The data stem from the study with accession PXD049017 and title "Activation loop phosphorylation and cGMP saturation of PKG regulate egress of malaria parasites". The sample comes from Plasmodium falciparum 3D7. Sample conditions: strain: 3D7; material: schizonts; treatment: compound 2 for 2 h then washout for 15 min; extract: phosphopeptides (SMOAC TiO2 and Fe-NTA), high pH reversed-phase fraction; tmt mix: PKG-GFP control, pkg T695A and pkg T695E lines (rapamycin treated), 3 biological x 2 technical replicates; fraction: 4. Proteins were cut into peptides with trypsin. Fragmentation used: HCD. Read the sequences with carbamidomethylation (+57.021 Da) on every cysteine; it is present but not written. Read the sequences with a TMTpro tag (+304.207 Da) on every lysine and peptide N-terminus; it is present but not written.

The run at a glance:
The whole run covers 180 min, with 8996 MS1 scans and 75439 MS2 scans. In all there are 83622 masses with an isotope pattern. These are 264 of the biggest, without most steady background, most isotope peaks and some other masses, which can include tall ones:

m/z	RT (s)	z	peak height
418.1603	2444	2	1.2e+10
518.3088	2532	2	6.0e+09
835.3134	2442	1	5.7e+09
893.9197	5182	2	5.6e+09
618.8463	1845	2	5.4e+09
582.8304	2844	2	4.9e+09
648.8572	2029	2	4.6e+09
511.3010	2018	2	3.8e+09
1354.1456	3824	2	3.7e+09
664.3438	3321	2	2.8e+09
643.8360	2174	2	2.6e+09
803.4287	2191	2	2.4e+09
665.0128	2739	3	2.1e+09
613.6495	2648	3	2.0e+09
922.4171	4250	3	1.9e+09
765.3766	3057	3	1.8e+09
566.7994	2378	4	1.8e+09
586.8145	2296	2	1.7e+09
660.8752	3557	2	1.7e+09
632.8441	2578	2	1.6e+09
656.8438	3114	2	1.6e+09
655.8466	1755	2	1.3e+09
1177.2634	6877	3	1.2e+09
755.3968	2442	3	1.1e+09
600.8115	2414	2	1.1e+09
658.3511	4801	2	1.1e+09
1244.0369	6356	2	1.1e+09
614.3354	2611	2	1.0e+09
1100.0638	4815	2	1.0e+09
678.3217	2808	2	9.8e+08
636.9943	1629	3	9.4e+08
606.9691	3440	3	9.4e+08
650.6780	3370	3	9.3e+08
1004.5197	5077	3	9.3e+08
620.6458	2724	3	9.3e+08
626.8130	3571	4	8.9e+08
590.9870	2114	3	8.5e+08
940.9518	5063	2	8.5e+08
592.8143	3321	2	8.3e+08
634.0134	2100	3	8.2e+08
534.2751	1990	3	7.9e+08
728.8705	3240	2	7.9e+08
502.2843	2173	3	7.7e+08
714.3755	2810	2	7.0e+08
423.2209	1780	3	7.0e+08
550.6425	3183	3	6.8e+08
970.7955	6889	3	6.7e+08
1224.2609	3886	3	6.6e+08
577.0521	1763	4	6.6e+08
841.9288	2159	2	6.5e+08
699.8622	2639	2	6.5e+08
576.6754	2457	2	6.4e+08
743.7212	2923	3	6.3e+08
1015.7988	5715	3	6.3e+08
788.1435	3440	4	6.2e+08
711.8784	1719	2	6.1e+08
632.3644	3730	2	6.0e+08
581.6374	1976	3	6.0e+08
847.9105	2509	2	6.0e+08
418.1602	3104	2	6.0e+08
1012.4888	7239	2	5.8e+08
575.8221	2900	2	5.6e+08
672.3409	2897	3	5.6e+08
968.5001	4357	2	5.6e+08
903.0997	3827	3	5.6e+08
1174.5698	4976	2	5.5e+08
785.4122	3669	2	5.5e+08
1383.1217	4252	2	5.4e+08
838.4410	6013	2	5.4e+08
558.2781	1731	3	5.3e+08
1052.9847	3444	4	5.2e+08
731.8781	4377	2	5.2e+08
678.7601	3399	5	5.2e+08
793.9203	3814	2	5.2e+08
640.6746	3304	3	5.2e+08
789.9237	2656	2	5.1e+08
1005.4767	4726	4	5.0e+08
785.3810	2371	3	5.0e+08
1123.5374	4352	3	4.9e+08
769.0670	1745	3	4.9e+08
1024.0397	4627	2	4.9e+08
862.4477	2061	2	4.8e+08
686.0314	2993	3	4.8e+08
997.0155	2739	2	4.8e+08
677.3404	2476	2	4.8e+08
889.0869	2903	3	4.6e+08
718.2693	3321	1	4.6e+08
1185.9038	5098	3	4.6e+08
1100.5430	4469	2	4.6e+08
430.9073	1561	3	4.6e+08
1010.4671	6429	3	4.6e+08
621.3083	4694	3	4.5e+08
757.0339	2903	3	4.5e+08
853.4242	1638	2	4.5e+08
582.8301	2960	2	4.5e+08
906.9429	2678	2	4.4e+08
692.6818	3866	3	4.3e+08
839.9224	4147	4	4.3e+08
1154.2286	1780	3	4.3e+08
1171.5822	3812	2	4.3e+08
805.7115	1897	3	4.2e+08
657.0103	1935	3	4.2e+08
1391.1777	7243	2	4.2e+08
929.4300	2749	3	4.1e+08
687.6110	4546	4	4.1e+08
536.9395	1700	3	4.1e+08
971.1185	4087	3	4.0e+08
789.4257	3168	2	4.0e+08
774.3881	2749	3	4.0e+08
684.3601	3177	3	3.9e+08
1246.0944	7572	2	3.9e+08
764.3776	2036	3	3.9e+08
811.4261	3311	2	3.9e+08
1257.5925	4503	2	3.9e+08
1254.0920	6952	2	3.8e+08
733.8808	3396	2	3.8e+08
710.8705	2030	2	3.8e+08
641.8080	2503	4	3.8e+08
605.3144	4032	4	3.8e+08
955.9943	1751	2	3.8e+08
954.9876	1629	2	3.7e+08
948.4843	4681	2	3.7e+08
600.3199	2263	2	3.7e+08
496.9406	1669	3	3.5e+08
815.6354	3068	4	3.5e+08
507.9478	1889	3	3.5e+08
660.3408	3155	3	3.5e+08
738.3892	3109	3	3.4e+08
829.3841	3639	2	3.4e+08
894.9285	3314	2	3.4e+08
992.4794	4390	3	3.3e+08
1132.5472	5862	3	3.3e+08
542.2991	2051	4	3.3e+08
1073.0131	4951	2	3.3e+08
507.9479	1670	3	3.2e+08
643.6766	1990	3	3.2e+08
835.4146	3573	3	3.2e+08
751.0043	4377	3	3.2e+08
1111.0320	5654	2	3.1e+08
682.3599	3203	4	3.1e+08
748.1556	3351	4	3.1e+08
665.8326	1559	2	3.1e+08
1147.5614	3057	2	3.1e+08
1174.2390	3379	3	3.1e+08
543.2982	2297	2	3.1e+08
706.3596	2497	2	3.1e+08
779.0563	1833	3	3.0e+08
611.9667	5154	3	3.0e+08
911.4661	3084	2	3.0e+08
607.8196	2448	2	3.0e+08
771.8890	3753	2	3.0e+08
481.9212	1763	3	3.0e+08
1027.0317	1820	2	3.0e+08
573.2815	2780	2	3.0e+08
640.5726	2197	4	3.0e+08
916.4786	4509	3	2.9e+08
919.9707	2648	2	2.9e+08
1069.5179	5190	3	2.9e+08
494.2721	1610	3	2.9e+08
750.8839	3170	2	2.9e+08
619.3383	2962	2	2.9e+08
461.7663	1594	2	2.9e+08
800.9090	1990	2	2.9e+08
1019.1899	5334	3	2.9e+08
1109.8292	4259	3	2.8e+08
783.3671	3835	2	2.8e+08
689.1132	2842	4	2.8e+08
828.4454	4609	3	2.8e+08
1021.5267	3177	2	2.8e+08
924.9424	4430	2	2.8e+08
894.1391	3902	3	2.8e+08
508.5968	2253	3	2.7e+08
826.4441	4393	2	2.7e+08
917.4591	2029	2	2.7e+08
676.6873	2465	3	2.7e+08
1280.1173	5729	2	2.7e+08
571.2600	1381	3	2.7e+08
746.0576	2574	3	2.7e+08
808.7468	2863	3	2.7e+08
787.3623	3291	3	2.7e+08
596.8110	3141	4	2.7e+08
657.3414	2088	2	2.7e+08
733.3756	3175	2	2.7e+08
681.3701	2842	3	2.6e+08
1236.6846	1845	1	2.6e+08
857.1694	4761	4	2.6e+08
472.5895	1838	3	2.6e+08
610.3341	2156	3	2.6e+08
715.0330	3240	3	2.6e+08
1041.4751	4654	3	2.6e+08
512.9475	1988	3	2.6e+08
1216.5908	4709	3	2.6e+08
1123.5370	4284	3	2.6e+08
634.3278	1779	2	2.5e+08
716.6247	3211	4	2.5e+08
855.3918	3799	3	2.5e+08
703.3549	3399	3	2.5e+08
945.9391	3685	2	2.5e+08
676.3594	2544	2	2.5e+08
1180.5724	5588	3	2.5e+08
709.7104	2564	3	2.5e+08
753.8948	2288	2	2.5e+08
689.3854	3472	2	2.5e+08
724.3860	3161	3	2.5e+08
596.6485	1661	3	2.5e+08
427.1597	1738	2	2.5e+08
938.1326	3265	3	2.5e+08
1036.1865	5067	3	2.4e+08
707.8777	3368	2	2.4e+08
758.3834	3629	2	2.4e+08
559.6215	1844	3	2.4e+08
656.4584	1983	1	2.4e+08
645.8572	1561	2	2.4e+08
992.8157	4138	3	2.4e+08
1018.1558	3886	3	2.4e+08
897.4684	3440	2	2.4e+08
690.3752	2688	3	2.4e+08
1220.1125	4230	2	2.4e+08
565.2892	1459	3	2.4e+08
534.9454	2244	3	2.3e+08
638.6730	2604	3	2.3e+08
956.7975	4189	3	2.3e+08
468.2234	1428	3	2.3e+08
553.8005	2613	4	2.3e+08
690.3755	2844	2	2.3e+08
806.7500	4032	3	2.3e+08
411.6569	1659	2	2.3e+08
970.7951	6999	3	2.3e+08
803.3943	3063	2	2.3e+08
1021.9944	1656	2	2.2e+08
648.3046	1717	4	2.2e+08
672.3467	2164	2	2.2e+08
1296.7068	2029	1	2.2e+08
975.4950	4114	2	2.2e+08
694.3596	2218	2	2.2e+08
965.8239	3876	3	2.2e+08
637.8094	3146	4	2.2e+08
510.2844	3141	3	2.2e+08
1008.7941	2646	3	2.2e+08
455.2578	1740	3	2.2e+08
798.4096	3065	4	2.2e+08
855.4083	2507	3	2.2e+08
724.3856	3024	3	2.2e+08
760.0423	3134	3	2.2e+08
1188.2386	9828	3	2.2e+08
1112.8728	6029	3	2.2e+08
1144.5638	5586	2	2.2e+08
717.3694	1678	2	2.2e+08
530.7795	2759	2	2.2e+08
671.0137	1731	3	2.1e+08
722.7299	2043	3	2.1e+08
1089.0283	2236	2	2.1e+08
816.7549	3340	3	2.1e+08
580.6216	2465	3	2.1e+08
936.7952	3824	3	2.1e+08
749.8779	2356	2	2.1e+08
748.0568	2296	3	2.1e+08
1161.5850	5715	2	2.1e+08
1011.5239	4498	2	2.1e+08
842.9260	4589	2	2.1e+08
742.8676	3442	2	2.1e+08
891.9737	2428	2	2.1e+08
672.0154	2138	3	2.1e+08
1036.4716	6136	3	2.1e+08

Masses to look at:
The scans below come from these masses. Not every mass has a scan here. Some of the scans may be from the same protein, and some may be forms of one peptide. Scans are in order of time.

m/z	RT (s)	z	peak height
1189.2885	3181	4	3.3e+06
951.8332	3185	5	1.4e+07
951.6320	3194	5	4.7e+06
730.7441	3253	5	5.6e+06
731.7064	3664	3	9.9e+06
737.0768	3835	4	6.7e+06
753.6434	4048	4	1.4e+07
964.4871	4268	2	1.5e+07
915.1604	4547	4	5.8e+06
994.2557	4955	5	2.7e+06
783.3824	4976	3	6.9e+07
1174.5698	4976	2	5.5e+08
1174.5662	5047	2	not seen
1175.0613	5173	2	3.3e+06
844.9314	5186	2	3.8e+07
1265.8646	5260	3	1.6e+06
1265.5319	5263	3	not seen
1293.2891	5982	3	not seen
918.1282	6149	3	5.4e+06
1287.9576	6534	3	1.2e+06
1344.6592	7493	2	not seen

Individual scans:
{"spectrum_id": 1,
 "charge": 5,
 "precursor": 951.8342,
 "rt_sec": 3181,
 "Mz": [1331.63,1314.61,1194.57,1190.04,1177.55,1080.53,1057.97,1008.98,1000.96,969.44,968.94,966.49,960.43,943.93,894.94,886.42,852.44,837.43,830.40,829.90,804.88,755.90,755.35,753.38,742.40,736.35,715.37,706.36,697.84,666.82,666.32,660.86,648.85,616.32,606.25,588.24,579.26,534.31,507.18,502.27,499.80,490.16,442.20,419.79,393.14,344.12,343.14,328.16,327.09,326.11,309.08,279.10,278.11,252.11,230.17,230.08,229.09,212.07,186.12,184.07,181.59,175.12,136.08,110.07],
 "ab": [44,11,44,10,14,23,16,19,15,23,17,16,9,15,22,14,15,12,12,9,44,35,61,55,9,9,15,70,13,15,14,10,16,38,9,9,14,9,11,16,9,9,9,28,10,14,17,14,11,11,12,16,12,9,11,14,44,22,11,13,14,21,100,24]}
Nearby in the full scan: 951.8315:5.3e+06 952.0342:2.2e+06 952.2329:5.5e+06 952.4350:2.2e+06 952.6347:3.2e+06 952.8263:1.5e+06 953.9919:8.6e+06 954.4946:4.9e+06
Sequence: TKCS(ph)NDDVYDNNVYNNNVYDNNVHNNNVHNNNVR picked at isotope +1 [75%] or T(ph)KCSNDDVYDNNVYNNNVYDNNVHNNNVHNNNVR picked at isotope +1 [5%] or TKCS(ph)NDDVYDNNVYN(deam)NNVYDNNVHNNNVHNNNVR [5%] or TKCS(ph)NDDVYDNNVYNN(deam)NVYDNNVHNNNVHNNNVR [5%]
Source protein: DNA mismatch repair protein (PF3D7_0505500, Q8I447)
Assignments (best match): y1 (175.12); y4 (502.27); y5 (616.32); y6 (753.38); y7 (852.44); y8 (966.49); y9 (1080.53); y10 (1194.57); y11 (1331.63); y11(2+) (666.32); y14(2+) (829.90); y16(2+) (968.94); b2(2+) (419.79); b3(2+) (499.80); b6(2+) (697.84); b7(2+) (755.35); b8(2+) (804.88); b9(2+) (886.42); b10(2+) (943.93); b12(2+) (1057.97); y6-NH3 (736.35); y10-NH3 (1177.55); y11-NH3 (1314.61); y16-NH3(2+) (960.43); b4-H3PO4(2+) (534.31); b6-H3PO4(2+) (648.85); b7-H3PO4(2+) (706.36); b8-H3PO4(2+) (755.90); b9-H3PO4(2+) (837.43); b10-H3PO4(2+) (894.94); b12-H3PO4(2+) (1008.98); int NN (229.09); int ND (230.08); int HN (252.11); int YN (278.11); int YD (279.10); int NNV (328.16); int NNN (343.14); int DNN (344.12); int YDN (393.14); int NNNV (442.20); int YDNN (507.18); immonium H (110.07); immonium Y (136.08); y11(2+) iso1 (666.82); y14(2+) iso1 (830.40); y16(2+) iso1 (969.44)

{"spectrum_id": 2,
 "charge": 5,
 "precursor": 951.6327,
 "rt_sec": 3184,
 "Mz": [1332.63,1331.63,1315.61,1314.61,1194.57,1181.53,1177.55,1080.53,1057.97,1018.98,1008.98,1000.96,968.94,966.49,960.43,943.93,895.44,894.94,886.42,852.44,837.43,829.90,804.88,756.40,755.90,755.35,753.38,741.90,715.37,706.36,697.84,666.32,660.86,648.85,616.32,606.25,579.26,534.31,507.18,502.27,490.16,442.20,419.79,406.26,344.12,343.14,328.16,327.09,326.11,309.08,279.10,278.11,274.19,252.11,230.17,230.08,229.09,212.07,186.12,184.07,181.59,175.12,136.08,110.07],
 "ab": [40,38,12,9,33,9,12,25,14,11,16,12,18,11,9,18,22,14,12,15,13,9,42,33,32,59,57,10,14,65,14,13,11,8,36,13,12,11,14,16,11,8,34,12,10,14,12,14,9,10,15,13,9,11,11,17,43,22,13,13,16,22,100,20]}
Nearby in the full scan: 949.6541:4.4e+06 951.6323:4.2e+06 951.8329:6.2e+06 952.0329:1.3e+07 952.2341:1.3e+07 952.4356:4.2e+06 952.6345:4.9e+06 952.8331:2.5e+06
Sequence: TKCS(ph)NDDVYDNNVYNNNVYDNNVHNNNVHNNNVR [98%]
Source protein: DNA mismatch repair protein (PF3D7_0505500, Q8I447)
Assignments: y1 (175.12); y2 (274.19); y4 (502.27); y5 (616.32); y6 (753.38); y7 (852.44); y8 (966.49); y9 (1080.53); y10 (1194.57); y11 (1331.63); y11(2+) (666.32); y14(2+) (829.90); y16(2+) (968.94); b1 (406.26); b2(2+) (419.79); b6(2+) (697.84); b7(2+) (755.35); b8(2+) (804.88); b9(2+) (886.42); b10(2+) (943.93); b12(2+) (1057.97); y10-NH3 (1177.55); y11-NH3 (1314.61); y16-NH3(2+) (960.43); b4-H3PO4(2+) (534.31); b6-H3PO4(2+) (648.85); b7-H3PO4(2+) (706.36); b8-H3PO4(2+) (755.90); b9-H3PO4(2+) (837.43); b10-H3PO4(2+) (894.94); b12-H3PO4(2+) (1008.98); int NN (229.09); int ND (230.08); int HN (252.11); int YN (278.11); int YD (279.10); int NNV (328.16); int NNN (343.14); int DNN (344.12); int NNNV (442.20); int YDNN (507.18); immonium H (110.07); immonium Y (136.08); b8-H3PO4(2+) iso1 (756.40); b10-H3PO4(2+) iso1 (895.44); y11-NH3 iso1 (1315.61); y11 iso1 (1332.63)

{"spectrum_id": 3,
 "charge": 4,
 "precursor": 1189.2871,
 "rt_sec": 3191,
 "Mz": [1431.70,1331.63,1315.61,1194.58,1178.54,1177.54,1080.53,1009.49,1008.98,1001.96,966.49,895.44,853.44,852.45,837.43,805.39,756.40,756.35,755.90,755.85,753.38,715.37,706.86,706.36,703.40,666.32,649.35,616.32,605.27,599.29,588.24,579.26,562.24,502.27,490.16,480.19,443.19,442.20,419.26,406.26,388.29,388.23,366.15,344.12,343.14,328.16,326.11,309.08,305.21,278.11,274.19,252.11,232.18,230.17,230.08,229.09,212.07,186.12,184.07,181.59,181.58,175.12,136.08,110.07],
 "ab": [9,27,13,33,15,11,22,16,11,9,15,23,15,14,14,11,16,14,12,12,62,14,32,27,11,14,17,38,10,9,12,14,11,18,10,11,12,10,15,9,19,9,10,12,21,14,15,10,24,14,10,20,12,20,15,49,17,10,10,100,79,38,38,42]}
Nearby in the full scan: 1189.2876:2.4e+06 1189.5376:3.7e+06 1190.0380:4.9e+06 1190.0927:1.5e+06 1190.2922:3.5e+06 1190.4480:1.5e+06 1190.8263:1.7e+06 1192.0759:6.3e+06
The same neutral mass as scan 2, at another charge and at about the same time. The peaks in common include that scan's y5, y6, y7, y8, y9, y10, y11 and y11(2+).
Sequence: TKCS(ph)NDDVYDNNVYNNNVYDNNVHNNNVHNNNVR [85%]
Source protein: DNA mismatch repair protein (PF3D7_0505500, Q8I447)
Assignments: y1 (175.12); y2 (274.19); y3 (388.23); y4 (502.27); y5 (616.32); y6 (753.38); y7 (852.45); y8 (966.49); y9 (1080.53); y10 (1194.58); y11 (1331.63); y11(2+) (666.32); b1 (406.26); y5-NH3 (599.29); y10-NH3 (1177.54); b7-H3PO4(2+) (706.36); b8-H3PO4(2+) (755.90); b9-H3PO4(2+) (837.43); b12-H3PO4(2+) (1008.98); int NNV (328.16); int NNN (343.14); int DNN (344.12); int HNN (366.15); int NNNV (442.20); int DNNV (443.19); int HNNN (480.19); immonium H (110.07); immonium Y (136.08); intact tag (305.21); b7-H3PO4(2+) iso1 (706.86); b8-H3PO4(2+) iso1 (756.40); b12-H3PO4(2+) iso1 (1009.49); y10-NH3 iso1 (1178.54)

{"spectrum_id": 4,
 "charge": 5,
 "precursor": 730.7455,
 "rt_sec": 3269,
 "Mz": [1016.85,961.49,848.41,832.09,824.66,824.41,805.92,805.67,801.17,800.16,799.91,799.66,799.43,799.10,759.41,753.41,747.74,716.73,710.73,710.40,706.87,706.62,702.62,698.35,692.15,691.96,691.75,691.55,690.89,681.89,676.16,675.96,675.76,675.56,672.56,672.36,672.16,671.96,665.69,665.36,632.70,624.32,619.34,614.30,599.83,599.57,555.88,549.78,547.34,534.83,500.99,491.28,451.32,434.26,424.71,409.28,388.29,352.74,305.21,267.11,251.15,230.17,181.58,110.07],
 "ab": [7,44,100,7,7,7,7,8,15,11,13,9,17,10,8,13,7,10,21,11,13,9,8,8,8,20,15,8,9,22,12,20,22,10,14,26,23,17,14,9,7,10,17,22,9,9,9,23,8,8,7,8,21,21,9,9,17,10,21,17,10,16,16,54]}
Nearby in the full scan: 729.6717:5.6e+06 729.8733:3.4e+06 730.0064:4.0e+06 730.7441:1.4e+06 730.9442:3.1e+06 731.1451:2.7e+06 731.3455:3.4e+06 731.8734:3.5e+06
Sequence: EGQNDIHEYES(ph)ES(ph)S(ph)KHNIPRK [40%] or EGQNDIHEY(ph)ESES(ph)S(ph)KHNIPRK [20%] or EGQNDIHEY(ph)ES(ph)ES(ph)SKHNIPRK [15%] or EGQNDIHEY(ph)ES(ph)ESS(ph)KHNIPRK [15%]
The site of the modification is ambiguous.
Source protein: Inhibitor of growth protein N-terminal histone-binding domain-containing protein (PF3D7_1017600, Q8IJM3)
Assignments (best match): y1 (451.32); y3(2+) (352.74); y4(2+) (409.28); y6(2+) (534.83); y7(3+) (500.99); b1 (434.26); b2 (491.28); b3 (619.34); b5 (848.41); b6 (961.49); b7(2+) (549.78); b8(2+) (614.30); immonium H (110.07); intact tag (305.21)

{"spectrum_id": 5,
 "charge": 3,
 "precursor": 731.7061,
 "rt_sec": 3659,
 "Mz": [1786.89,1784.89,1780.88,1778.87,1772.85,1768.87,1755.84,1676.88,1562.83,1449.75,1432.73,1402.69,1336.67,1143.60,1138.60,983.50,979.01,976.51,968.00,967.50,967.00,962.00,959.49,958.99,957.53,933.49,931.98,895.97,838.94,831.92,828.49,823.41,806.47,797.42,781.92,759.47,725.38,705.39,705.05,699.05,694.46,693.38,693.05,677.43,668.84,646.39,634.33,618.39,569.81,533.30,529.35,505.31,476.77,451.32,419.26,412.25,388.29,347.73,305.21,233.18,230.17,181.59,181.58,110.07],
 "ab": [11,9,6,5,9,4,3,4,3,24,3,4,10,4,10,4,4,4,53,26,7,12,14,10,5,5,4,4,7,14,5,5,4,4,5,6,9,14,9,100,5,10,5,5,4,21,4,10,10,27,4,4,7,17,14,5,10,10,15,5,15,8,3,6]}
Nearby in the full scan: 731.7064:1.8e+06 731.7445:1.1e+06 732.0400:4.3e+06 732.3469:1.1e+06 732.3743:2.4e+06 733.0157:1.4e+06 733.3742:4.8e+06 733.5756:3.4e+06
Sequence: NNIIS(ph)EGEEESRK [99%]
Source protein: Inhibitor of growth protein N-terminal histone-binding domain-containing protein (PF3D7_1017600, Q8IJM3)
Assignments: y1 (451.32); y3 (694.46); y3(2+) (347.73); y4(2+) (412.25); y5(2+) (476.77); y7 (1138.60); y7(2+) (569.81); y8(2+) (634.33); b1 (419.26); b2 (533.30); b3 (646.39); b4 (759.47); y3-NH3 (677.43); y4-NH3 (806.47); y9-H3PO4 (1336.67); y9-H3PO4(2+) (668.84); y10-H3PO4 (1449.75); y10-H3PO4(2+) (725.38); y11-H3PO4 (1562.83); y11-H3PO4(2+) (781.92); y12-H3PO4 (1676.88); y12-H3PO4(2+) (838.94); b5-H3PO4 (828.49); b6-H3PO4 (957.53); b8-H3PO4 (1143.60); a2 (505.31); a3 (618.39); parent-H3PO4(3+) (699.05); intact tag (305.21)

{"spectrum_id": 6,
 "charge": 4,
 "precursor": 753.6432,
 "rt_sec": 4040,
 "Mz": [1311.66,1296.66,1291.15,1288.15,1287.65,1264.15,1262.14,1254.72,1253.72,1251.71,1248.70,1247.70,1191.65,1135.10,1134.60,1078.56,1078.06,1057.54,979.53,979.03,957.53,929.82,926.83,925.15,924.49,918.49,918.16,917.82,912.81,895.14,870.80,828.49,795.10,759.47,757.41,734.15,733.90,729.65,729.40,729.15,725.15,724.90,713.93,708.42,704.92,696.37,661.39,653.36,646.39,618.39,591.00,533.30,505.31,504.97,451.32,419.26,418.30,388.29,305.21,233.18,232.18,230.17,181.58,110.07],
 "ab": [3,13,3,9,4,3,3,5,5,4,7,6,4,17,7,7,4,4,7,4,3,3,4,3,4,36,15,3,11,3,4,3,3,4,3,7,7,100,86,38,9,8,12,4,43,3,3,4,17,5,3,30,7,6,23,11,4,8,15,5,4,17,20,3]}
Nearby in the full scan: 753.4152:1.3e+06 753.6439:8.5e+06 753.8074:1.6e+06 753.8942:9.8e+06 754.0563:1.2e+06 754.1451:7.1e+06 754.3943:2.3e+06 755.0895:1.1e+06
Against scan 5, this peptide measures about 818.45 Da heavier. Recurring here: scan 5's b1, b2, b3, b4 and y1. Moved by the same mass, divided by the ion's charge: scan 5's y7(2+) to 979.03 (y11(2+) here).
Sequence: NNIIS(ph)EGEEESRKEQEK [90%] or NNIISEGEEES(ph)RKEQEK [5%]
The site of the modification is ambiguous.
Source protein: Inhibitor of growth protein N-terminal histone-binding domain-containing protein (PF3D7_1017600, Q8IJM3)
Assignments (best match): y1 (451.32); y3 (708.42); y7(3+) (504.97); y9(3+) (591.00); y11(2+) (979.03); b1 (419.26); b2 (533.30); b3 (646.39); b4 (759.47); y6-NH3(2+) (704.92); y13-H3PO4(2+) (1078.06); y14-H3PO4(2+) (1134.60); y16-H2O(2+) (1288.15); b5-H3PO4 (828.49); b6-H3PO4 (957.53); a2 (505.31); a3 (618.39); parent-H3PO4(4+) (729.15); intact tag (305.21); parent-H3PO4(4+) iso1 (729.40); parent-H3PO4(4+) iso2 (729.65); y11(2+) iso1 (979.53); y13-H3PO4(2+) iso1 (1078.56); y14-H3PO4(2+) iso1 (1135.10)

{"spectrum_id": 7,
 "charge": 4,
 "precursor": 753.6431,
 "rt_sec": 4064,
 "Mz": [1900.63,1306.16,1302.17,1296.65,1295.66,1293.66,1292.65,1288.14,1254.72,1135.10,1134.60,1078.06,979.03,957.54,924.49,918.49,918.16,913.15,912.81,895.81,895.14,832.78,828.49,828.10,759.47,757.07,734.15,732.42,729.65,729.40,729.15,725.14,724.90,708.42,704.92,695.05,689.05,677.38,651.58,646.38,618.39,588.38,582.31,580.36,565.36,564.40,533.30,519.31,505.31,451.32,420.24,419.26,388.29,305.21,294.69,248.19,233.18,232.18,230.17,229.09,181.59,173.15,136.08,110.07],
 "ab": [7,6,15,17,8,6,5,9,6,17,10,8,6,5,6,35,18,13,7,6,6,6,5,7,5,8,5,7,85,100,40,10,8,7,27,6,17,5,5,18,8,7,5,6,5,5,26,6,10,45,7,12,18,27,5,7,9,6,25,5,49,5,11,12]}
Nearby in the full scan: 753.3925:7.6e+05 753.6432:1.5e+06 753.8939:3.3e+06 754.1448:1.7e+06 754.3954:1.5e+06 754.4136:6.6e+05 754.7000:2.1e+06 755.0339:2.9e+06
Same precursor as scan 6 and at about the same time. Recurring here: that scan's b1, b2, b3, b4, y1, y3 and y11(2+).
Sequence: NNIIS(ph)EGEEESRKEQEK [90%] or NNIISEGEEES(ph)RKEQEK [5%]
The site of the modification is ambiguous.
Source protein: Inhibitor of growth protein N-terminal histone-binding domain-containing protein (PF3D7_1017600, Q8IJM3)
Assignments (best match): y1 (451.32); y2 (580.36); y3 (708.42); y11(2+) (979.03); b1 (419.26); b2 (533.30); b3 (646.38); b4 (759.47); y6-NH3(2+) (704.92); y13-H3PO4(2+) (1078.06); y14-H3PO4(2+) (1134.60); y16-H2O(2+) (1288.14); b5-H3PO4 (828.49); b6-H3PO4 (957.54); a2 (505.31); a3 (618.39); parent-H3PO4(4+) (729.15); intact tag (305.21); parent-H3PO4(4+) iso1 (729.40); parent-H3PO4(4+) iso2 (729.65); y14-H3PO4(2+) iso1 (1135.10)

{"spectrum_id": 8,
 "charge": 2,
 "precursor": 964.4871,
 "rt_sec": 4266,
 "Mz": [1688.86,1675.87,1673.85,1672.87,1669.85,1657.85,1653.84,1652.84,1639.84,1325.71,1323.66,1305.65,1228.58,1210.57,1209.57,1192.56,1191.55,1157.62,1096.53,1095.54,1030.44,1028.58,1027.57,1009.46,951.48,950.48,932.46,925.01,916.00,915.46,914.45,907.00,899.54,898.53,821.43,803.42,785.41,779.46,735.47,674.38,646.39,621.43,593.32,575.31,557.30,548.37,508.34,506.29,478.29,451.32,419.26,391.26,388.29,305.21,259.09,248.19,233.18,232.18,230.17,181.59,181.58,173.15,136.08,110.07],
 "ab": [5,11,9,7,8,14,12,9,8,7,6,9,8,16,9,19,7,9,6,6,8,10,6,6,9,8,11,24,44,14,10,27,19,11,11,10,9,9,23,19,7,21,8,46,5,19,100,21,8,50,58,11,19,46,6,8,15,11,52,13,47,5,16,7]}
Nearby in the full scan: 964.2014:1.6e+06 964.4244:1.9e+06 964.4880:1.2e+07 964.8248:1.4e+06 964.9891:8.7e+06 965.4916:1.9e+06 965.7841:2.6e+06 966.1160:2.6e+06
Sequence: NSS(ph)VEEYNIGK [99%]
Source protein: Ribonuclease P protein subunit RPR2, putative (PF3D7_1327200, Q8IE34)
Assignments: y1 (451.32); y2 (508.34); y3 (621.43); y4 (735.47); y5 (898.53); y6 (1027.57); b1 (419.26); b2 (506.29); b6 (1030.44); b3-H3PO4 (575.31); b4-H3PO4 (674.38); b5-H3PO4 (803.42); b6-H3PO4 (932.46); b7-H3PO4 (1095.54); b8-H3PO4 (1209.57); a1 (391.26); a2 (478.29); int EE (259.09); immonium Y (136.08); intact tag (305.21); b7-H3PO4 iso1 (1096.53)

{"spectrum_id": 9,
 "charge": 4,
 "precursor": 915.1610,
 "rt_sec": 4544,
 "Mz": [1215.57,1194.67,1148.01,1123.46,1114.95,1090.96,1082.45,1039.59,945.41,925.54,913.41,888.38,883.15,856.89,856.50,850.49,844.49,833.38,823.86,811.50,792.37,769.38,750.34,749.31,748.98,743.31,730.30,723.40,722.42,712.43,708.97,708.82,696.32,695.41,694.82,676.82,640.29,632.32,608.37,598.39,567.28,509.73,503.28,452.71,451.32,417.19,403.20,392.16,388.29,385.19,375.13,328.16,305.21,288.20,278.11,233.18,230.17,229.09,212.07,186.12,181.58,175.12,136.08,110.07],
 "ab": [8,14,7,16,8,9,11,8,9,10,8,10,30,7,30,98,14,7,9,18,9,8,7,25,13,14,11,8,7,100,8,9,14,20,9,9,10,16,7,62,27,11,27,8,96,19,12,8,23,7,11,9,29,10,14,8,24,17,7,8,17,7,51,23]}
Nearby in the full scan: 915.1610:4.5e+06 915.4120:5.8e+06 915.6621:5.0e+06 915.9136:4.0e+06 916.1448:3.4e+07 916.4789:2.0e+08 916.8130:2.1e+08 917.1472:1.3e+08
Sequence: M(ox)DEHANFNHTEENS(ph)NDGLYNNVNFK [70%] or M(ox)DEHANFNHTEENSNDGLY(ph)NNVNFK [25%]
The site of the modification is ambiguous.
Source protein: Inhibitor of growth protein N-terminal histone-binding domain-containing protein (PF3D7_1017600, Q8IJM3)
Assignments (best match): y1 (451.32); y2 (598.39); y3 (712.43); y4 (811.50); y5 (925.54); y6 (1039.59); b2 (567.28); b3 (696.32); b4 (833.38); b4(2+) (417.19); b5(2+) (452.71); b6(2+) (509.73); b8(2+) (640.29); b9(2+) (708.82); b11(2+) (823.86); b12(2+) (888.38); b13(2+) (945.41); y3-NH3 (695.41); b2-CH4SO (503.28); b3-CH4SO (632.32); b4-CH4SO (769.38); b8-CH4SO (1215.57); b10-H2O(2+) (750.34); int NN (229.09); int YN (278.11); int NNV (328.16); int YNN (392.16); immonium H (110.07); immonium Y (136.08); intact tag (305.21)

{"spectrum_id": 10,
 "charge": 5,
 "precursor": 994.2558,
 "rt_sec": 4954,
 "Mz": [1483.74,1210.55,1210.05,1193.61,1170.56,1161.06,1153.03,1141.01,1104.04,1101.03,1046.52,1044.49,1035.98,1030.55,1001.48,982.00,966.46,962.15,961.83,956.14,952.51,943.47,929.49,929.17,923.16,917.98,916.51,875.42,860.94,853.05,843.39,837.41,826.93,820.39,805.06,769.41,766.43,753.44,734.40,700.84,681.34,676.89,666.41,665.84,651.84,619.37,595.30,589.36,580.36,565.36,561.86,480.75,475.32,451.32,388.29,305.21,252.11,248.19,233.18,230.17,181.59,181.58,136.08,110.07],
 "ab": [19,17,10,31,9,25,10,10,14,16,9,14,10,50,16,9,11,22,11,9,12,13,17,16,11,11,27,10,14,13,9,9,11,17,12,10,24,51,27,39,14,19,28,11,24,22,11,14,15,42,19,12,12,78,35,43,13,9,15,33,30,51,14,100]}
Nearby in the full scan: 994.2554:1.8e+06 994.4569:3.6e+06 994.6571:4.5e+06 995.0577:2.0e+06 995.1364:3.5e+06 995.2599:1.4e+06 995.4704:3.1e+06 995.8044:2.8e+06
Sequence: GINTKDDDS(ph)DS(ph)IEEDNHLLSNDVNNNHYNYSTNK [98%]
Source protein: 60S ribosomal export protein NMD3, putative (PF3D7_0729300, Q8IBG6)
Assignments: y1 (451.32); y2 (565.36); y3 (666.41); y4 (753.44); y5 (916.51); y6 (1030.55); y7 (1193.61); y8(2+) (665.84); y15(2+) (1044.49); y16(2+) (1101.03); b2 (475.32); b3 (589.36); b5(2+) (561.86); b6(2+) (619.37); b7(2+) (676.89); b8(2+) (734.40); b10(2+) (875.42); y15-NH3(2+) (1035.98); b12-H3PO4(2+) (966.46); b15-H3PO4(2+) (1153.03); b16-H3PO4(2+) (1210.05); int NH (252.11); immonium H (110.07); immonium Y (136.08); intact tag (305.21); b16-H3PO4(2+) iso1 (1210.55)

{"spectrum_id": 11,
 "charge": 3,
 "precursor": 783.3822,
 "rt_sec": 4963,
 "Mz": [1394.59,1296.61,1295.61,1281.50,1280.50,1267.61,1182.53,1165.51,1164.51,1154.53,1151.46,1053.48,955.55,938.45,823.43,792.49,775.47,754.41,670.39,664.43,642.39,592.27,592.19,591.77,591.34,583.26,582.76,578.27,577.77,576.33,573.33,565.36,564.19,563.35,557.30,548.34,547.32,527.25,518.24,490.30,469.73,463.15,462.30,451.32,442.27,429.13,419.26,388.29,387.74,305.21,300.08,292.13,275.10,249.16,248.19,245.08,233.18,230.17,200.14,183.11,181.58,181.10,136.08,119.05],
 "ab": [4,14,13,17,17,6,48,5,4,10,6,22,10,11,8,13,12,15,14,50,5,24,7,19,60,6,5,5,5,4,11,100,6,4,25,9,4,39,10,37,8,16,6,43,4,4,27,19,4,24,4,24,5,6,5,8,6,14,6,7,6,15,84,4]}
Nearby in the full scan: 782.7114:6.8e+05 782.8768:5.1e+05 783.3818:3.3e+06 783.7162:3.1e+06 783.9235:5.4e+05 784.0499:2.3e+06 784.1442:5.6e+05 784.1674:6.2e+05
Sequence: NATYS(ph)DDEIYQVNK [99%]
Source protein: BOS complex subunit TMEM147 (PF3D7_1007000, Q8IJX1)
Assignments: y1 (451.32); y2 (565.36); y3 (664.43); y4 (792.49); y5 (955.55); b1 (419.26); b2 (490.30); b3 (591.34); b4 (754.41); b7 (1151.46); b8 (1280.50); y2-NH3 (548.34); y4-NH3 (775.47); b3-H2O (573.33); b5-H3PO4 (823.43); b6-H3PO4 (938.45); b7-H3PO4 (1053.48); b8-H3PO4 (1182.53); b9-H3PO4 (1295.61); a2 (462.30); a3 (563.35); int DE (245.08); int YQ (292.13); immonium Y (136.08); intact tag (305.21); b8 iso1 (1281.50); b9-H3PO4 iso1 (1296.61)

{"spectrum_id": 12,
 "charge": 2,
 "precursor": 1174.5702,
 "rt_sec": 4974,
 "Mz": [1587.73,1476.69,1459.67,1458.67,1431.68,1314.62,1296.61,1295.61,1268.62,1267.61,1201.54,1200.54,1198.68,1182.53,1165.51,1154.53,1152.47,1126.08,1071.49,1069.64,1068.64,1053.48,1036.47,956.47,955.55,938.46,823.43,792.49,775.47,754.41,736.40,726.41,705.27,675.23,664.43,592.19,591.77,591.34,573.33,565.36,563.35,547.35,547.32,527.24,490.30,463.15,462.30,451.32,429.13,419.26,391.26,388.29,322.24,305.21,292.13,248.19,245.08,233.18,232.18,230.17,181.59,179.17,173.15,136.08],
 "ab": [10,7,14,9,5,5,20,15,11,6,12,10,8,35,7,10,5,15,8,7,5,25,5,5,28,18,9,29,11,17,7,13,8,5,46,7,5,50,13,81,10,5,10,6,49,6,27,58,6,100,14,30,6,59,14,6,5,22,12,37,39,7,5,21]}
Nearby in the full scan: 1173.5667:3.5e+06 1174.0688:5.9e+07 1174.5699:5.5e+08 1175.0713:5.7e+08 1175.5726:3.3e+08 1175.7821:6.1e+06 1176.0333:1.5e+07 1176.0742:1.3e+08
The same neutral mass as scan 11, at another charge and at about the same time. Shared peaks include that scan's b2, b3, b4, y1, y2, y3, y4 and y5.
Sequence: NATYS(ph)DDEIYQVNK [99%]
Source protein: BOS complex subunit TMEM147 (PF3D7_1007000, Q8IJX1)
Assignments: y1 (451.32); y2 (565.36); y3 (664.43); y4 (792.49); y5 (955.55); y6 (1068.64); b1 (419.26); b2 (490.30); b3 (591.34); b4 (754.41); y2-H2O (547.35); y4-NH3 (775.47); b3-H2O (573.33); b4-H2O (736.40); b5-H3PO4 (823.43); b6-H3PO4 (938.46); b7-H3PO4 (1053.48); b8-H3PO4 (1182.53); b9-H3PO4 (1295.61); b10-H3PO4 (1458.67); a1 (391.26); a2 (462.30); a3 (563.35); a4 (726.41); int DE (245.08); int YQ (292.13); immonium Y (136.08); intact tag (305.21); b9-H3PO4 iso1 (1296.61); b10-H3PO4 iso1 (1459.67)

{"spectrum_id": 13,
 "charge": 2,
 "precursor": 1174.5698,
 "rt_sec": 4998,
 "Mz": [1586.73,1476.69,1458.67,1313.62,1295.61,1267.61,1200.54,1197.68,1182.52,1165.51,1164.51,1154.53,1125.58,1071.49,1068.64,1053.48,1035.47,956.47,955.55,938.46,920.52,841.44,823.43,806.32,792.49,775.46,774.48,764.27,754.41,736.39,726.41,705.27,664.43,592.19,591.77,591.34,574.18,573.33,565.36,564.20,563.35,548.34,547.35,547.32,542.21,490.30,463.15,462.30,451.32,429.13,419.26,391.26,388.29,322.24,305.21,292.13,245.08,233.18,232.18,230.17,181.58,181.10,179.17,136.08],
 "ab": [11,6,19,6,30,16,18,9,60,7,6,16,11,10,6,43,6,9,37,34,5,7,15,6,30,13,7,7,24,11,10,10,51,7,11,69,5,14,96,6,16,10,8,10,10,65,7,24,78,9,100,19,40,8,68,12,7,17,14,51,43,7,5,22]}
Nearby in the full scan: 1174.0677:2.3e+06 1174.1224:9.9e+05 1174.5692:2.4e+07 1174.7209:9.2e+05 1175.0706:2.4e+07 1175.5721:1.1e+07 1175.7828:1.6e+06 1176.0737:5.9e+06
Same neutral mass as scan 11, at another charge. Recurring here: that scan's b2, b3, b4, y1, y2, y3, y4 and y5.
Sequence: NATYS(ph)DDEIYQVNK [99%]
Source protein: BOS complex subunit TMEM147 (PF3D7_1007000, Q8IJX1)
Assignments: y1 (451.32); y2 (565.36); y3 (664.43); y4 (792.49); y5 (955.55); y6 (1068.64); y7 (1197.68); b1 (419.26); b2 (490.30); b3 (591.34); b4 (754.41); y2-H2O (547.35); y2-NH3 (548.34); y4-H2O (774.48); y4-NH3 (775.46); b3-H2O (573.33); b4-H2O (736.39); b5-H3PO4 (823.43); b6-H3PO4 (938.46); b7-H3PO4 (1053.48); b8-H3PO4 (1182.52); b9-H3PO4 (1295.61); b10-H3PO4 (1458.67); b11-H3PO4 (1586.73); a1 (391.26); a2 (462.30); a3 (563.35); a4 (726.41); parent-H3PO4(2+) (1125.58); int DE (245.08); int YQ (292.13); immonium Y (136.08); intact tag (305.21)

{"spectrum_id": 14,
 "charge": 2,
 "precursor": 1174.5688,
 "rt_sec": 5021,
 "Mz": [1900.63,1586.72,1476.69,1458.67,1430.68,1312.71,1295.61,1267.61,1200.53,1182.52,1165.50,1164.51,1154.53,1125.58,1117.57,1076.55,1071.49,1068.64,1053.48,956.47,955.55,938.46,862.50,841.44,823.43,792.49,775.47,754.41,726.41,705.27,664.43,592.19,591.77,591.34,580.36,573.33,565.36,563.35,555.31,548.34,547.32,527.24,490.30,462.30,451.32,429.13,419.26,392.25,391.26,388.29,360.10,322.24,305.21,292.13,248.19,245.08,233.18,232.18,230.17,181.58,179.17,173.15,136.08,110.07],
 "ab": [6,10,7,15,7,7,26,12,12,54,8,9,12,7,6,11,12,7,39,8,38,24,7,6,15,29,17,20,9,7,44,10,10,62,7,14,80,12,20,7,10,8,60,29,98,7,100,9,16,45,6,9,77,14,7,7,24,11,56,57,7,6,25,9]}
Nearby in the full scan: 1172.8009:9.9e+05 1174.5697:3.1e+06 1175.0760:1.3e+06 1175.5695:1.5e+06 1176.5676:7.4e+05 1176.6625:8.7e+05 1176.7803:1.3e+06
The same neutral mass as scan 11, at another charge. Recurring here: scan 11's b2, b3, b4, y1, y2, y3, y4 and y5.
Sequence: NATYS(ph)DDEIYQVNK [99%]
Source protein: BOS complex subunit TMEM147 (PF3D7_1007000, Q8IJX1)
Assignments: y1 (451.32); y2 (565.36); y3 (664.43); y4 (792.49); y5 (955.55); y6 (1068.64); y8 (1312.71); b1 (419.26); b2 (490.30); b3 (591.34); b4 (754.41); y2-NH3 (548.34); y4-NH3 (775.47); b3-H2O (573.33); b5-H3PO4 (823.43); b6-H3PO4 (938.46); b7-H3PO4 (1053.48); b8-H3PO4 (1182.52); b9-H3PO4 (1295.61); b10-H3PO4 (1458.67); b11-H3PO4 (1586.72); a1 (391.26); a2 (462.30); a3 (563.35); a4 (726.41); parent-H3PO4(2+) (1125.58); int DE (245.08); int YQ (292.13); int DDE (360.10); immonium Y (136.08); intact tag (305.21)

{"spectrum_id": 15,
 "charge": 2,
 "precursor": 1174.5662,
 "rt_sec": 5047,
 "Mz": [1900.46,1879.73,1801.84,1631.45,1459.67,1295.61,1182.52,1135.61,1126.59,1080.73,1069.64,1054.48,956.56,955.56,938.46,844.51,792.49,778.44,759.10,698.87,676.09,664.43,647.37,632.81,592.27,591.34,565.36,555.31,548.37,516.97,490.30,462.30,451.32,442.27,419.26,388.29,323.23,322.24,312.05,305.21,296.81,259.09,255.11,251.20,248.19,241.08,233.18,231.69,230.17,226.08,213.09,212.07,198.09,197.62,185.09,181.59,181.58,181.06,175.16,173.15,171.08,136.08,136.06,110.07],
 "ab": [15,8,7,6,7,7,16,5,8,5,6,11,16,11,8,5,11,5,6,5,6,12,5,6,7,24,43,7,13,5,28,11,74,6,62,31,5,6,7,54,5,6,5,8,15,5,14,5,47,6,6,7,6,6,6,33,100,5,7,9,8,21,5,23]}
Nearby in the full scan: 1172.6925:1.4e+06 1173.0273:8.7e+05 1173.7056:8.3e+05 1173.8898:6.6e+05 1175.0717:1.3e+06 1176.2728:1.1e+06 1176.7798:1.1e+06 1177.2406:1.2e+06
The same precursor as scan 14 and at about the same time. Shared peaks include that scan's b1, b2, b3, y1, y2, y3, y4 and y5.
Sequence: NATYS(ph)DDEIYQVNK [99%]
Source protein: BOS complex subunit TMEM147 (PF3D7_1007000, Q8IJX1)
Assignments: y1 (451.32); y2 (565.36); y3 (664.43); y4 (792.49); y5 (955.56); b1 (419.26); b2 (490.30); b3 (591.34); b6-H3PO4 (938.46); b8-H3PO4 (1182.52); b9-H3PO4 (1295.61); a2 (462.30); immonium Y (136.08); intact tag (305.21)

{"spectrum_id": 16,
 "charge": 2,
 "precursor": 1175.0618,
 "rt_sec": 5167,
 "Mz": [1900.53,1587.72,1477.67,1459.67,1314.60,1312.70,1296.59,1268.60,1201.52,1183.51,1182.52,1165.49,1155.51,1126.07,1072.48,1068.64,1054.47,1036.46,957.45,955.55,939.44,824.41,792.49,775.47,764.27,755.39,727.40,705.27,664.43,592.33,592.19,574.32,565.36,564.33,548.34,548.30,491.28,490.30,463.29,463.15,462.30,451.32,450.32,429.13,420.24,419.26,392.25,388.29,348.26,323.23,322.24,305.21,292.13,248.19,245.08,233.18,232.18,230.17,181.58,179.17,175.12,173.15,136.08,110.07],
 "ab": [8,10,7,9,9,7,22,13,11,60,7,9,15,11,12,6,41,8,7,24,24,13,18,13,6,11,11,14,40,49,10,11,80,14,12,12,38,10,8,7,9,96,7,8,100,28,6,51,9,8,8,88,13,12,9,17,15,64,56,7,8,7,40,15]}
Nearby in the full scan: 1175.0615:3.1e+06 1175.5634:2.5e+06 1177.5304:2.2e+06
Relative to scan 12, this peptide measures about 0.98 Da heavier. Shared peaks include that scan's y1, y2, y3, y4, y5 and y6. Moved by the same mass: that scan's b1 to 420.24, b2 to 491.28, b3 to 592.33.
Sequence: N(deam)ATY(ph)SDDEIYQVNK [85%]
Source protein: BOS complex subunit TMEM147 (PF3D7_1007000, Q8IJX1)
Assignments: y1 (451.32); y2 (565.36); y3 (664.43); y4 (792.49); y5 (955.55); y6 (1068.64); y8 (1312.70); b1 (420.24); b2 (491.28); b3 (592.33); y2-NH3 (548.34); y4-NH3 (775.47); b3-H2O (574.32); a1 (392.25); a2 (463.29); a3 (564.33); parent-H3PO4(2+) (1126.07); int DE (245.08); int YQ (292.13); immonium Y (136.08); intact tag (305.21)

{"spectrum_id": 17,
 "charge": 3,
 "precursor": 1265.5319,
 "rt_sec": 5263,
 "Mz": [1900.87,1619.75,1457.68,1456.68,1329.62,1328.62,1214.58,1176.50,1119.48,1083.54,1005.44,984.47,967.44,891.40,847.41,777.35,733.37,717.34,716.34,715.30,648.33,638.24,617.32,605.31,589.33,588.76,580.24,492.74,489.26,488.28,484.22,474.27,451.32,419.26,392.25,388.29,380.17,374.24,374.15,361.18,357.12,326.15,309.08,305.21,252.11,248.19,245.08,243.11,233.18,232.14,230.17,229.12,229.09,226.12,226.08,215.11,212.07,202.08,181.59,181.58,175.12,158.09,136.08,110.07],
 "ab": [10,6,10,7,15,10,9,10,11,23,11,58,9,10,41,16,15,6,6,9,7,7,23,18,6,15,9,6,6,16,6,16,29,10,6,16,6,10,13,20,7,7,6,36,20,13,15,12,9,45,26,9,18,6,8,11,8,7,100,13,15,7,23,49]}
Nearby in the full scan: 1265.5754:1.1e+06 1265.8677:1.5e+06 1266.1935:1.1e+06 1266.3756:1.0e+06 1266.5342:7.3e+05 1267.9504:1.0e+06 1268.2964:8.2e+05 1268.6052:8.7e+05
Sequence: S(ph)NECNNNGVELDEDSNYQNMVHNQMLEGR [99%]
Source protein: DNA mismatch repair protein (PF3D7_0505500, Q8I447)
Assignments: y1 (175.12); y2 (232.14); y3 (361.18); y4 (474.27); y5 (605.31); y6 (733.37); y7 (847.41); y8 (984.47); y8(2+) (492.74); y9 (1083.54); y10 (1214.58); y11 (1328.62); y12 (1456.68); y13 (1619.75); b3 (715.30); y1-NH3 (158.09); y2-NH3 (215.11); y6-NH3 (716.34); y8-NH3 (967.44); y8-NH3(2+) (484.22); b2-H3PO4 (488.28); b3-H3PO4 (617.32); b4-H3PO4 (777.35); b5-H3PO4 (891.40); b6-H3PO4 (1005.44); b7-H3PO4 (1119.48); b8-H3PO4 (1176.50); int SN (202.08); int NN (229.09); int VE (229.12); int QN (243.11); int DE (245.08); int HN (252.11); int QNM (374.15); int HNQ (380.17); immonium H (110.07); immonium Y (136.08); intact tag (305.21); y11 iso1 (1329.62); y12 iso1 (1457.68)

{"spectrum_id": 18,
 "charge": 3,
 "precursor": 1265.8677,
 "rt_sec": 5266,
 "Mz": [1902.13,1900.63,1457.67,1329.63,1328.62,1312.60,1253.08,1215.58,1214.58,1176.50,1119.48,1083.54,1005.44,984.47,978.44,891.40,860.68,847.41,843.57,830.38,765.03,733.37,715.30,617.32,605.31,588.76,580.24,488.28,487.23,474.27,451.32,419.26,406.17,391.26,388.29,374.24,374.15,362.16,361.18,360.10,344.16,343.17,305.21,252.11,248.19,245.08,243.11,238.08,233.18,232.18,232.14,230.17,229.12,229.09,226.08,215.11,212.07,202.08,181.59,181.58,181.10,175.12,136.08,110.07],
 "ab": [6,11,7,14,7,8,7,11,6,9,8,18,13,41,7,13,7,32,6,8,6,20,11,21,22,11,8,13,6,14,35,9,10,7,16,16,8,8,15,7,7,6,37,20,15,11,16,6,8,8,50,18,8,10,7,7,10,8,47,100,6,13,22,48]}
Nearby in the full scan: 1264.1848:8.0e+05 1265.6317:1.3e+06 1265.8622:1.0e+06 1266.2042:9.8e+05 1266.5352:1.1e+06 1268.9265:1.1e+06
Sequence: S(ph)NECNNNGVELDEDSNYQNMVHNQMLEGR picked at isotope +1 [85%] or S(ph)NECNNNGVELDEDSNYQ(deam)NMVHNQMLEGR [5%]
The 1 Da shift has two readings: isotope or deamidation.
Source protein: DNA mismatch repair protein (PF3D7_0505500, Q8I447)
Assignments (best match): y1 (175.12); y2 (232.14); y3 (361.18); y3(2+) (181.10); y4 (474.27); y5 (605.31); y6 (733.37); y7 (847.41); y8 (984.47); y9 (1083.54); y10 (1214.58); y11 (1328.62); b3 (715.30); y2-NH3 (215.11); y3-H2O (343.17); y3-NH3 (344.16); y7-NH3 (830.38); b2-H3PO4 (488.28); b3-H3PO4 (617.32); b5-H3PO4 (891.40); b6-H3PO4 (1005.44); b7-H3PO4 (1119.48); b8-H3PO4 (1176.50); int SN (202.08); int NN (229.09); int VE (229.12); int QN (243.11); int DE (245.08); int HN (252.11); int DED (360.10); int QNM (374.15); int NYQ (406.17); int NQML (487.23); immonium H (110.07); immonium Y (136.08); intact tag (305.21); y10 iso1 (1215.58); y11 iso1 (1329.63)

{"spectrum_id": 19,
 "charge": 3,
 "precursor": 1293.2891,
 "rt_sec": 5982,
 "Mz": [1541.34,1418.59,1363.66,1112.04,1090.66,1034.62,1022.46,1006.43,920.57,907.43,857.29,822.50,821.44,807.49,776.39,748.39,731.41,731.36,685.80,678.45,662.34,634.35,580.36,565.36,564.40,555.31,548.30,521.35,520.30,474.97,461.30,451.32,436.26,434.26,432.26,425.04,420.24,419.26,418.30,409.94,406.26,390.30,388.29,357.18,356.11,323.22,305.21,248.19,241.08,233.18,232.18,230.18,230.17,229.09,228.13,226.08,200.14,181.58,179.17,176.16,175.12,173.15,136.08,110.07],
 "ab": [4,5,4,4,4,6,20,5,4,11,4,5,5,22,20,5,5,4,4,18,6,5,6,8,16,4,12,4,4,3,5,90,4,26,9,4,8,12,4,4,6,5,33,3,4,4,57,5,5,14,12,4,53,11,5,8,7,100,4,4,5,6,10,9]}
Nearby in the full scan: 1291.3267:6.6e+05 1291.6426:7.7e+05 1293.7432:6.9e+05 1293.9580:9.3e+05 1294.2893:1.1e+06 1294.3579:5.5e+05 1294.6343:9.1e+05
Sequence: ENNNMDM(ox)S(ph)NEFIKEEEANNIENIK [99%]
Source protein: Inhibitor of growth protein N-terminal histone-binding domain-containing protein (PF3D7_1017600, Q8IJM3)
Assignments: y1 (451.32); y2 (564.40); y3 (678.45); y4 (807.49); y5 (920.57); y6 (1034.62); b1 (434.26); b2 (548.30); b3 (662.34); b4 (776.39); b5 (907.43); b6 (1022.46); a1 (406.26); a2 (520.30); a3 (634.35); a4 (748.39); int NIE (357.18); int EFIK (822.50); intact tag (305.21)

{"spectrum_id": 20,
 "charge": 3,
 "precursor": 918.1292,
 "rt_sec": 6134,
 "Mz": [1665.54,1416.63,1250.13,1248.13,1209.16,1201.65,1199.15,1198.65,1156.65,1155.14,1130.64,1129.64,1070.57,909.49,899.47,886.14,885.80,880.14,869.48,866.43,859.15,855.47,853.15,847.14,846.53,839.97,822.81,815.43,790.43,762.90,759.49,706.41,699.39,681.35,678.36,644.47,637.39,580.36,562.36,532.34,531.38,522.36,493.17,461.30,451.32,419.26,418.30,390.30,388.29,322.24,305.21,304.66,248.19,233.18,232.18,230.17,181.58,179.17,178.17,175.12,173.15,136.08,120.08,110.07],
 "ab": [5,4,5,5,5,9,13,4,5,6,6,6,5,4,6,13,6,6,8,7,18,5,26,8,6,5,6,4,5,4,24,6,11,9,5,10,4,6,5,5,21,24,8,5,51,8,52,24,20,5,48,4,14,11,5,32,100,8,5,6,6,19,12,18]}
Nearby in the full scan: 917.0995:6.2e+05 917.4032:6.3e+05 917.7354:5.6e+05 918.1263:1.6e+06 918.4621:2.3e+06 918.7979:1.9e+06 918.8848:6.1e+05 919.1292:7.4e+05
Sequence: IILDSVS(ph)DKECS(ph)DAK [80%] or IILDS(ph)VSDKECS(ph)DAK [20%]
The site of the modification is ambiguous.
Source protein: DNA mismatch repair protein (PF3D7_0505500, Q8I447)
Assignments (best match): y1 (451.32); y2 (522.36); y3 (637.39); b1 (418.30); b2 (531.38); b3 (644.47); b4 (759.49); b5 (846.53); y4-H3PO4 (706.41); y5-H3PO4 (866.43); b8-H3PO4 (1129.64); a1 (390.30); intact tag (305.21); b8-H3PO4 iso1 (1130.64)

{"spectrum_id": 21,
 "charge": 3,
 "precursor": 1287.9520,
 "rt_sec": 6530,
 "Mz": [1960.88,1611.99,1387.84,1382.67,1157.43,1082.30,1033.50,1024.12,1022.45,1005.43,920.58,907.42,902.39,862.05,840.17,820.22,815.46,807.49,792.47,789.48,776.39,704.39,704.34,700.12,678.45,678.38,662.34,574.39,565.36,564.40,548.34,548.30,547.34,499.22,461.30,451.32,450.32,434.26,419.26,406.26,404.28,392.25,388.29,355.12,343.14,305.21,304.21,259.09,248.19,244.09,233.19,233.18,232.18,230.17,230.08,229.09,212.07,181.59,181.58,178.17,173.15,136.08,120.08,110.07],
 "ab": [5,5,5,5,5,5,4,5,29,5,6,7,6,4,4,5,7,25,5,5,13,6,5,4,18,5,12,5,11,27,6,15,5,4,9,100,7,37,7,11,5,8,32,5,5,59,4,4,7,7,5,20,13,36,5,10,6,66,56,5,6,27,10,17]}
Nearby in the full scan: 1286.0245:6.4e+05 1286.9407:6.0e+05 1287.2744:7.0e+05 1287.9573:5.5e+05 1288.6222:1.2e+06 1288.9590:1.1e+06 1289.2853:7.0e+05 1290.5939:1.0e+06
Relative to scan 19, the neutral mass is about 16.01 Da lighter. Recurring here: that scan's b4, b5, b6, y1, y2, y3, y4 and y5.
Sequence: ENNNMDMS(ph)NEFIKEEEANNIENIK [90%]
Source protein: Inhibitor of growth protein N-terminal histone-binding domain-containing protein (PF3D7_1017600, Q8IJM3)
Assignments: y1 (451.32); y2 (564.40); y3 (678.45); y4 (807.49); y5 (920.58); b1 (434.26); b2 (548.30); b3 (662.34); b4 (776.39); b5 (907.42); b6 (1022.45); y4-H2O (789.48); b6-NH3 (1005.43); a1 (406.26); int NNN (343.14); immonium F (120.08); intact tag (305.21)

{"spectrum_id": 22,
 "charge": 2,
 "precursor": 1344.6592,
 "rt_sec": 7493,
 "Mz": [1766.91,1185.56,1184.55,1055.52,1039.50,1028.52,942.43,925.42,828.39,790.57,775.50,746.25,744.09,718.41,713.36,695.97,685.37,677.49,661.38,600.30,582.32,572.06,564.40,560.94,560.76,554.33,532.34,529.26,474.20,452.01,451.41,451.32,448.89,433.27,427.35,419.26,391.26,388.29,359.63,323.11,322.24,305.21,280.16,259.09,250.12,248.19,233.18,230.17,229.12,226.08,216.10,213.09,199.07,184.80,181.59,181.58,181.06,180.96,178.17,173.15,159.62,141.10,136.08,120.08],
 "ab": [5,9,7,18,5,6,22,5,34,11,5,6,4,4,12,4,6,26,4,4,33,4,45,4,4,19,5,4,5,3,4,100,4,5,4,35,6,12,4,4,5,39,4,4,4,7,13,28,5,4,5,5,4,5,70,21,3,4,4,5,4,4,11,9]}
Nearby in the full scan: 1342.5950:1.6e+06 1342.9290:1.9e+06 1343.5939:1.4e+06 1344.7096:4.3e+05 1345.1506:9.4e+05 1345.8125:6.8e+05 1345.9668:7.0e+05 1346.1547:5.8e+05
Sequence: NYMDNLES(ph)STEDDIIIK [45%] or NYMDNLESS(ph)TEDDIIIK [35%] or NYMDNLESST(ph)EDDIIIK [20%]
The site of the modification is ambiguous.
Source protein: DNA mismatch repair protein (PF3D7_0505500, Q8I447)
Assignments (best match): y1 (451.32); y2 (564.40); y3 (677.49); y4 (790.57); b1 (419.26); b2 (582.32); b3 (713.36); b4 (828.39); b5 (942.43); b6 (1055.52); b7 (1184.55); a1 (391.26); a2 (554.33); a3 (685.37); int DI (229.12); int MDNL (474.20); immonium Y (136.08); intact tag (305.21); b7 iso1 (1185.56)

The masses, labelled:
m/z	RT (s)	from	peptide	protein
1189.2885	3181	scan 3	TKCS(ph)NDDVYDNNVYNNNVYDNNVHNNNVHNNNVR	DNA mismatch repair protein (Q8I447)
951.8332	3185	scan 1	TKCS(ph)NDDVYDNNVYNNNVYDNNVHNNNVHNNNVR picked at isotope +1 (modification uncertain)	DNA mismatch repair protein (Q8I447)
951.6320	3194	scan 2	TKCS(ph)NDDVYDNNVYNNNVYDNNVHNNNVHNNNVR	DNA mismatch repair protein (Q8I447)
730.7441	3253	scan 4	EGQNDIHEYES(ph)ES(ph)S(ph)KHNIPRK (site uncertain)	Inhibitor of growth protein N-terminal histone-binding domain-containing protein (Q8IJM3)
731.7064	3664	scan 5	NNIIS(ph)EGEEESRK	Inhibitor of growth protein N-terminal histone-binding domain-containing protein (Q8IJM3)
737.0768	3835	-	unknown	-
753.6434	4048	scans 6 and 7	NNIIS(ph)EGEEESRKEQEK (site uncertain)	Inhibitor of growth protein N-terminal histone-binding domain-containing protein (Q8IJM3)
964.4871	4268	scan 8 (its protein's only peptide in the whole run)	NSS(ph)VEEYNIGK	Ribonuclease P protein subunit RPR2, putative (Q8IE34) (rests on one peptide)
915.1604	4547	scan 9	M(ox)DEHANFNHTEENS(ph)NDGLYNNVNFK (site uncertain)	Inhibitor of growth protein N-terminal histone-binding domain-containing protein (Q8IJM3)
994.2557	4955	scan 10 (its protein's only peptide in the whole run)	GINTKDDDS(ph)DS(ph)IEEDNHLLSNDVNNNHYNYSTNK	60S ribosomal export protein NMD3, putative (Q8IBG6) (rests on one peptide)
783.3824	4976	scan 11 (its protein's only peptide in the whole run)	NATYS(ph)DDEIYQVNK	BOS complex subunit TMEM147 (Q8IJX1) (rests on one peptide)
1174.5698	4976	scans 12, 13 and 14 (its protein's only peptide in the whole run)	NATYS(ph)DDEIYQVNK	BOS complex subunit TMEM147 (Q8IJX1) (rests on one peptide)
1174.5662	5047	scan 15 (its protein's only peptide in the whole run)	NATYS(ph)DDEIYQVNK	BOS complex subunit TMEM147 (Q8IJX1) (rests on one peptide)
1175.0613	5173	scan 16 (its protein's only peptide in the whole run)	N(deam)ATY(ph)SDDEIYQVNK	BOS complex subunit TMEM147 (Q8IJX1) (rests on one peptide)
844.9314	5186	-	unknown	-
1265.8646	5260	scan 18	S(ph)NECNNNGVELDEDSNYQNMVHNQMLEGR picked at isotope +1	DNA mismatch repair protein (Q8I447)
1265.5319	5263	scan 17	S(ph)NECNNNGVELDEDSNYQNMVHNQMLEGR	DNA mismatch repair protein (Q8I447)
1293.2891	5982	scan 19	ENNNMDM(ox)S(ph)NEFIKEEEANNIENIK	Inhibitor of growth protein N-terminal histone-binding domain-containing protein (Q8IJM3)
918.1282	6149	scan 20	IILDSVS(ph)DKECS(ph)DAK (site uncertain)	DNA mismatch repair protein (Q8I447)
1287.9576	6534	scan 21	ENNNMDMS(ph)NEFIKEEEANNIENIK	Inhibitor of growth protein N-terminal histone-binding domain-containing protein (Q8IJM3)
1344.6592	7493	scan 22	NYMDNLES(ph)STEDDIIIK (site uncertain)	DNA mismatch repair protein (Q8I447)

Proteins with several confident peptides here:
- Scans 1, 2, 3, 17, 18, 20 and 22: 4 peptides of DNA mismatch repair protein (PF3D7_0505500, Q8I447). These scans cover residues 141-174, 202-247 and 252-266 of its 1350 residues.
- Scans 4, 5, 6, 7, 9, 19 and 21: 5 peptides of Inhibitor of growth protein N-terminal histone-binding domain-containing protein (PF3D7_1017600, Q8IJM3). These scans cover residues 127-150, 237-278 and 601-621 of its 971 residues.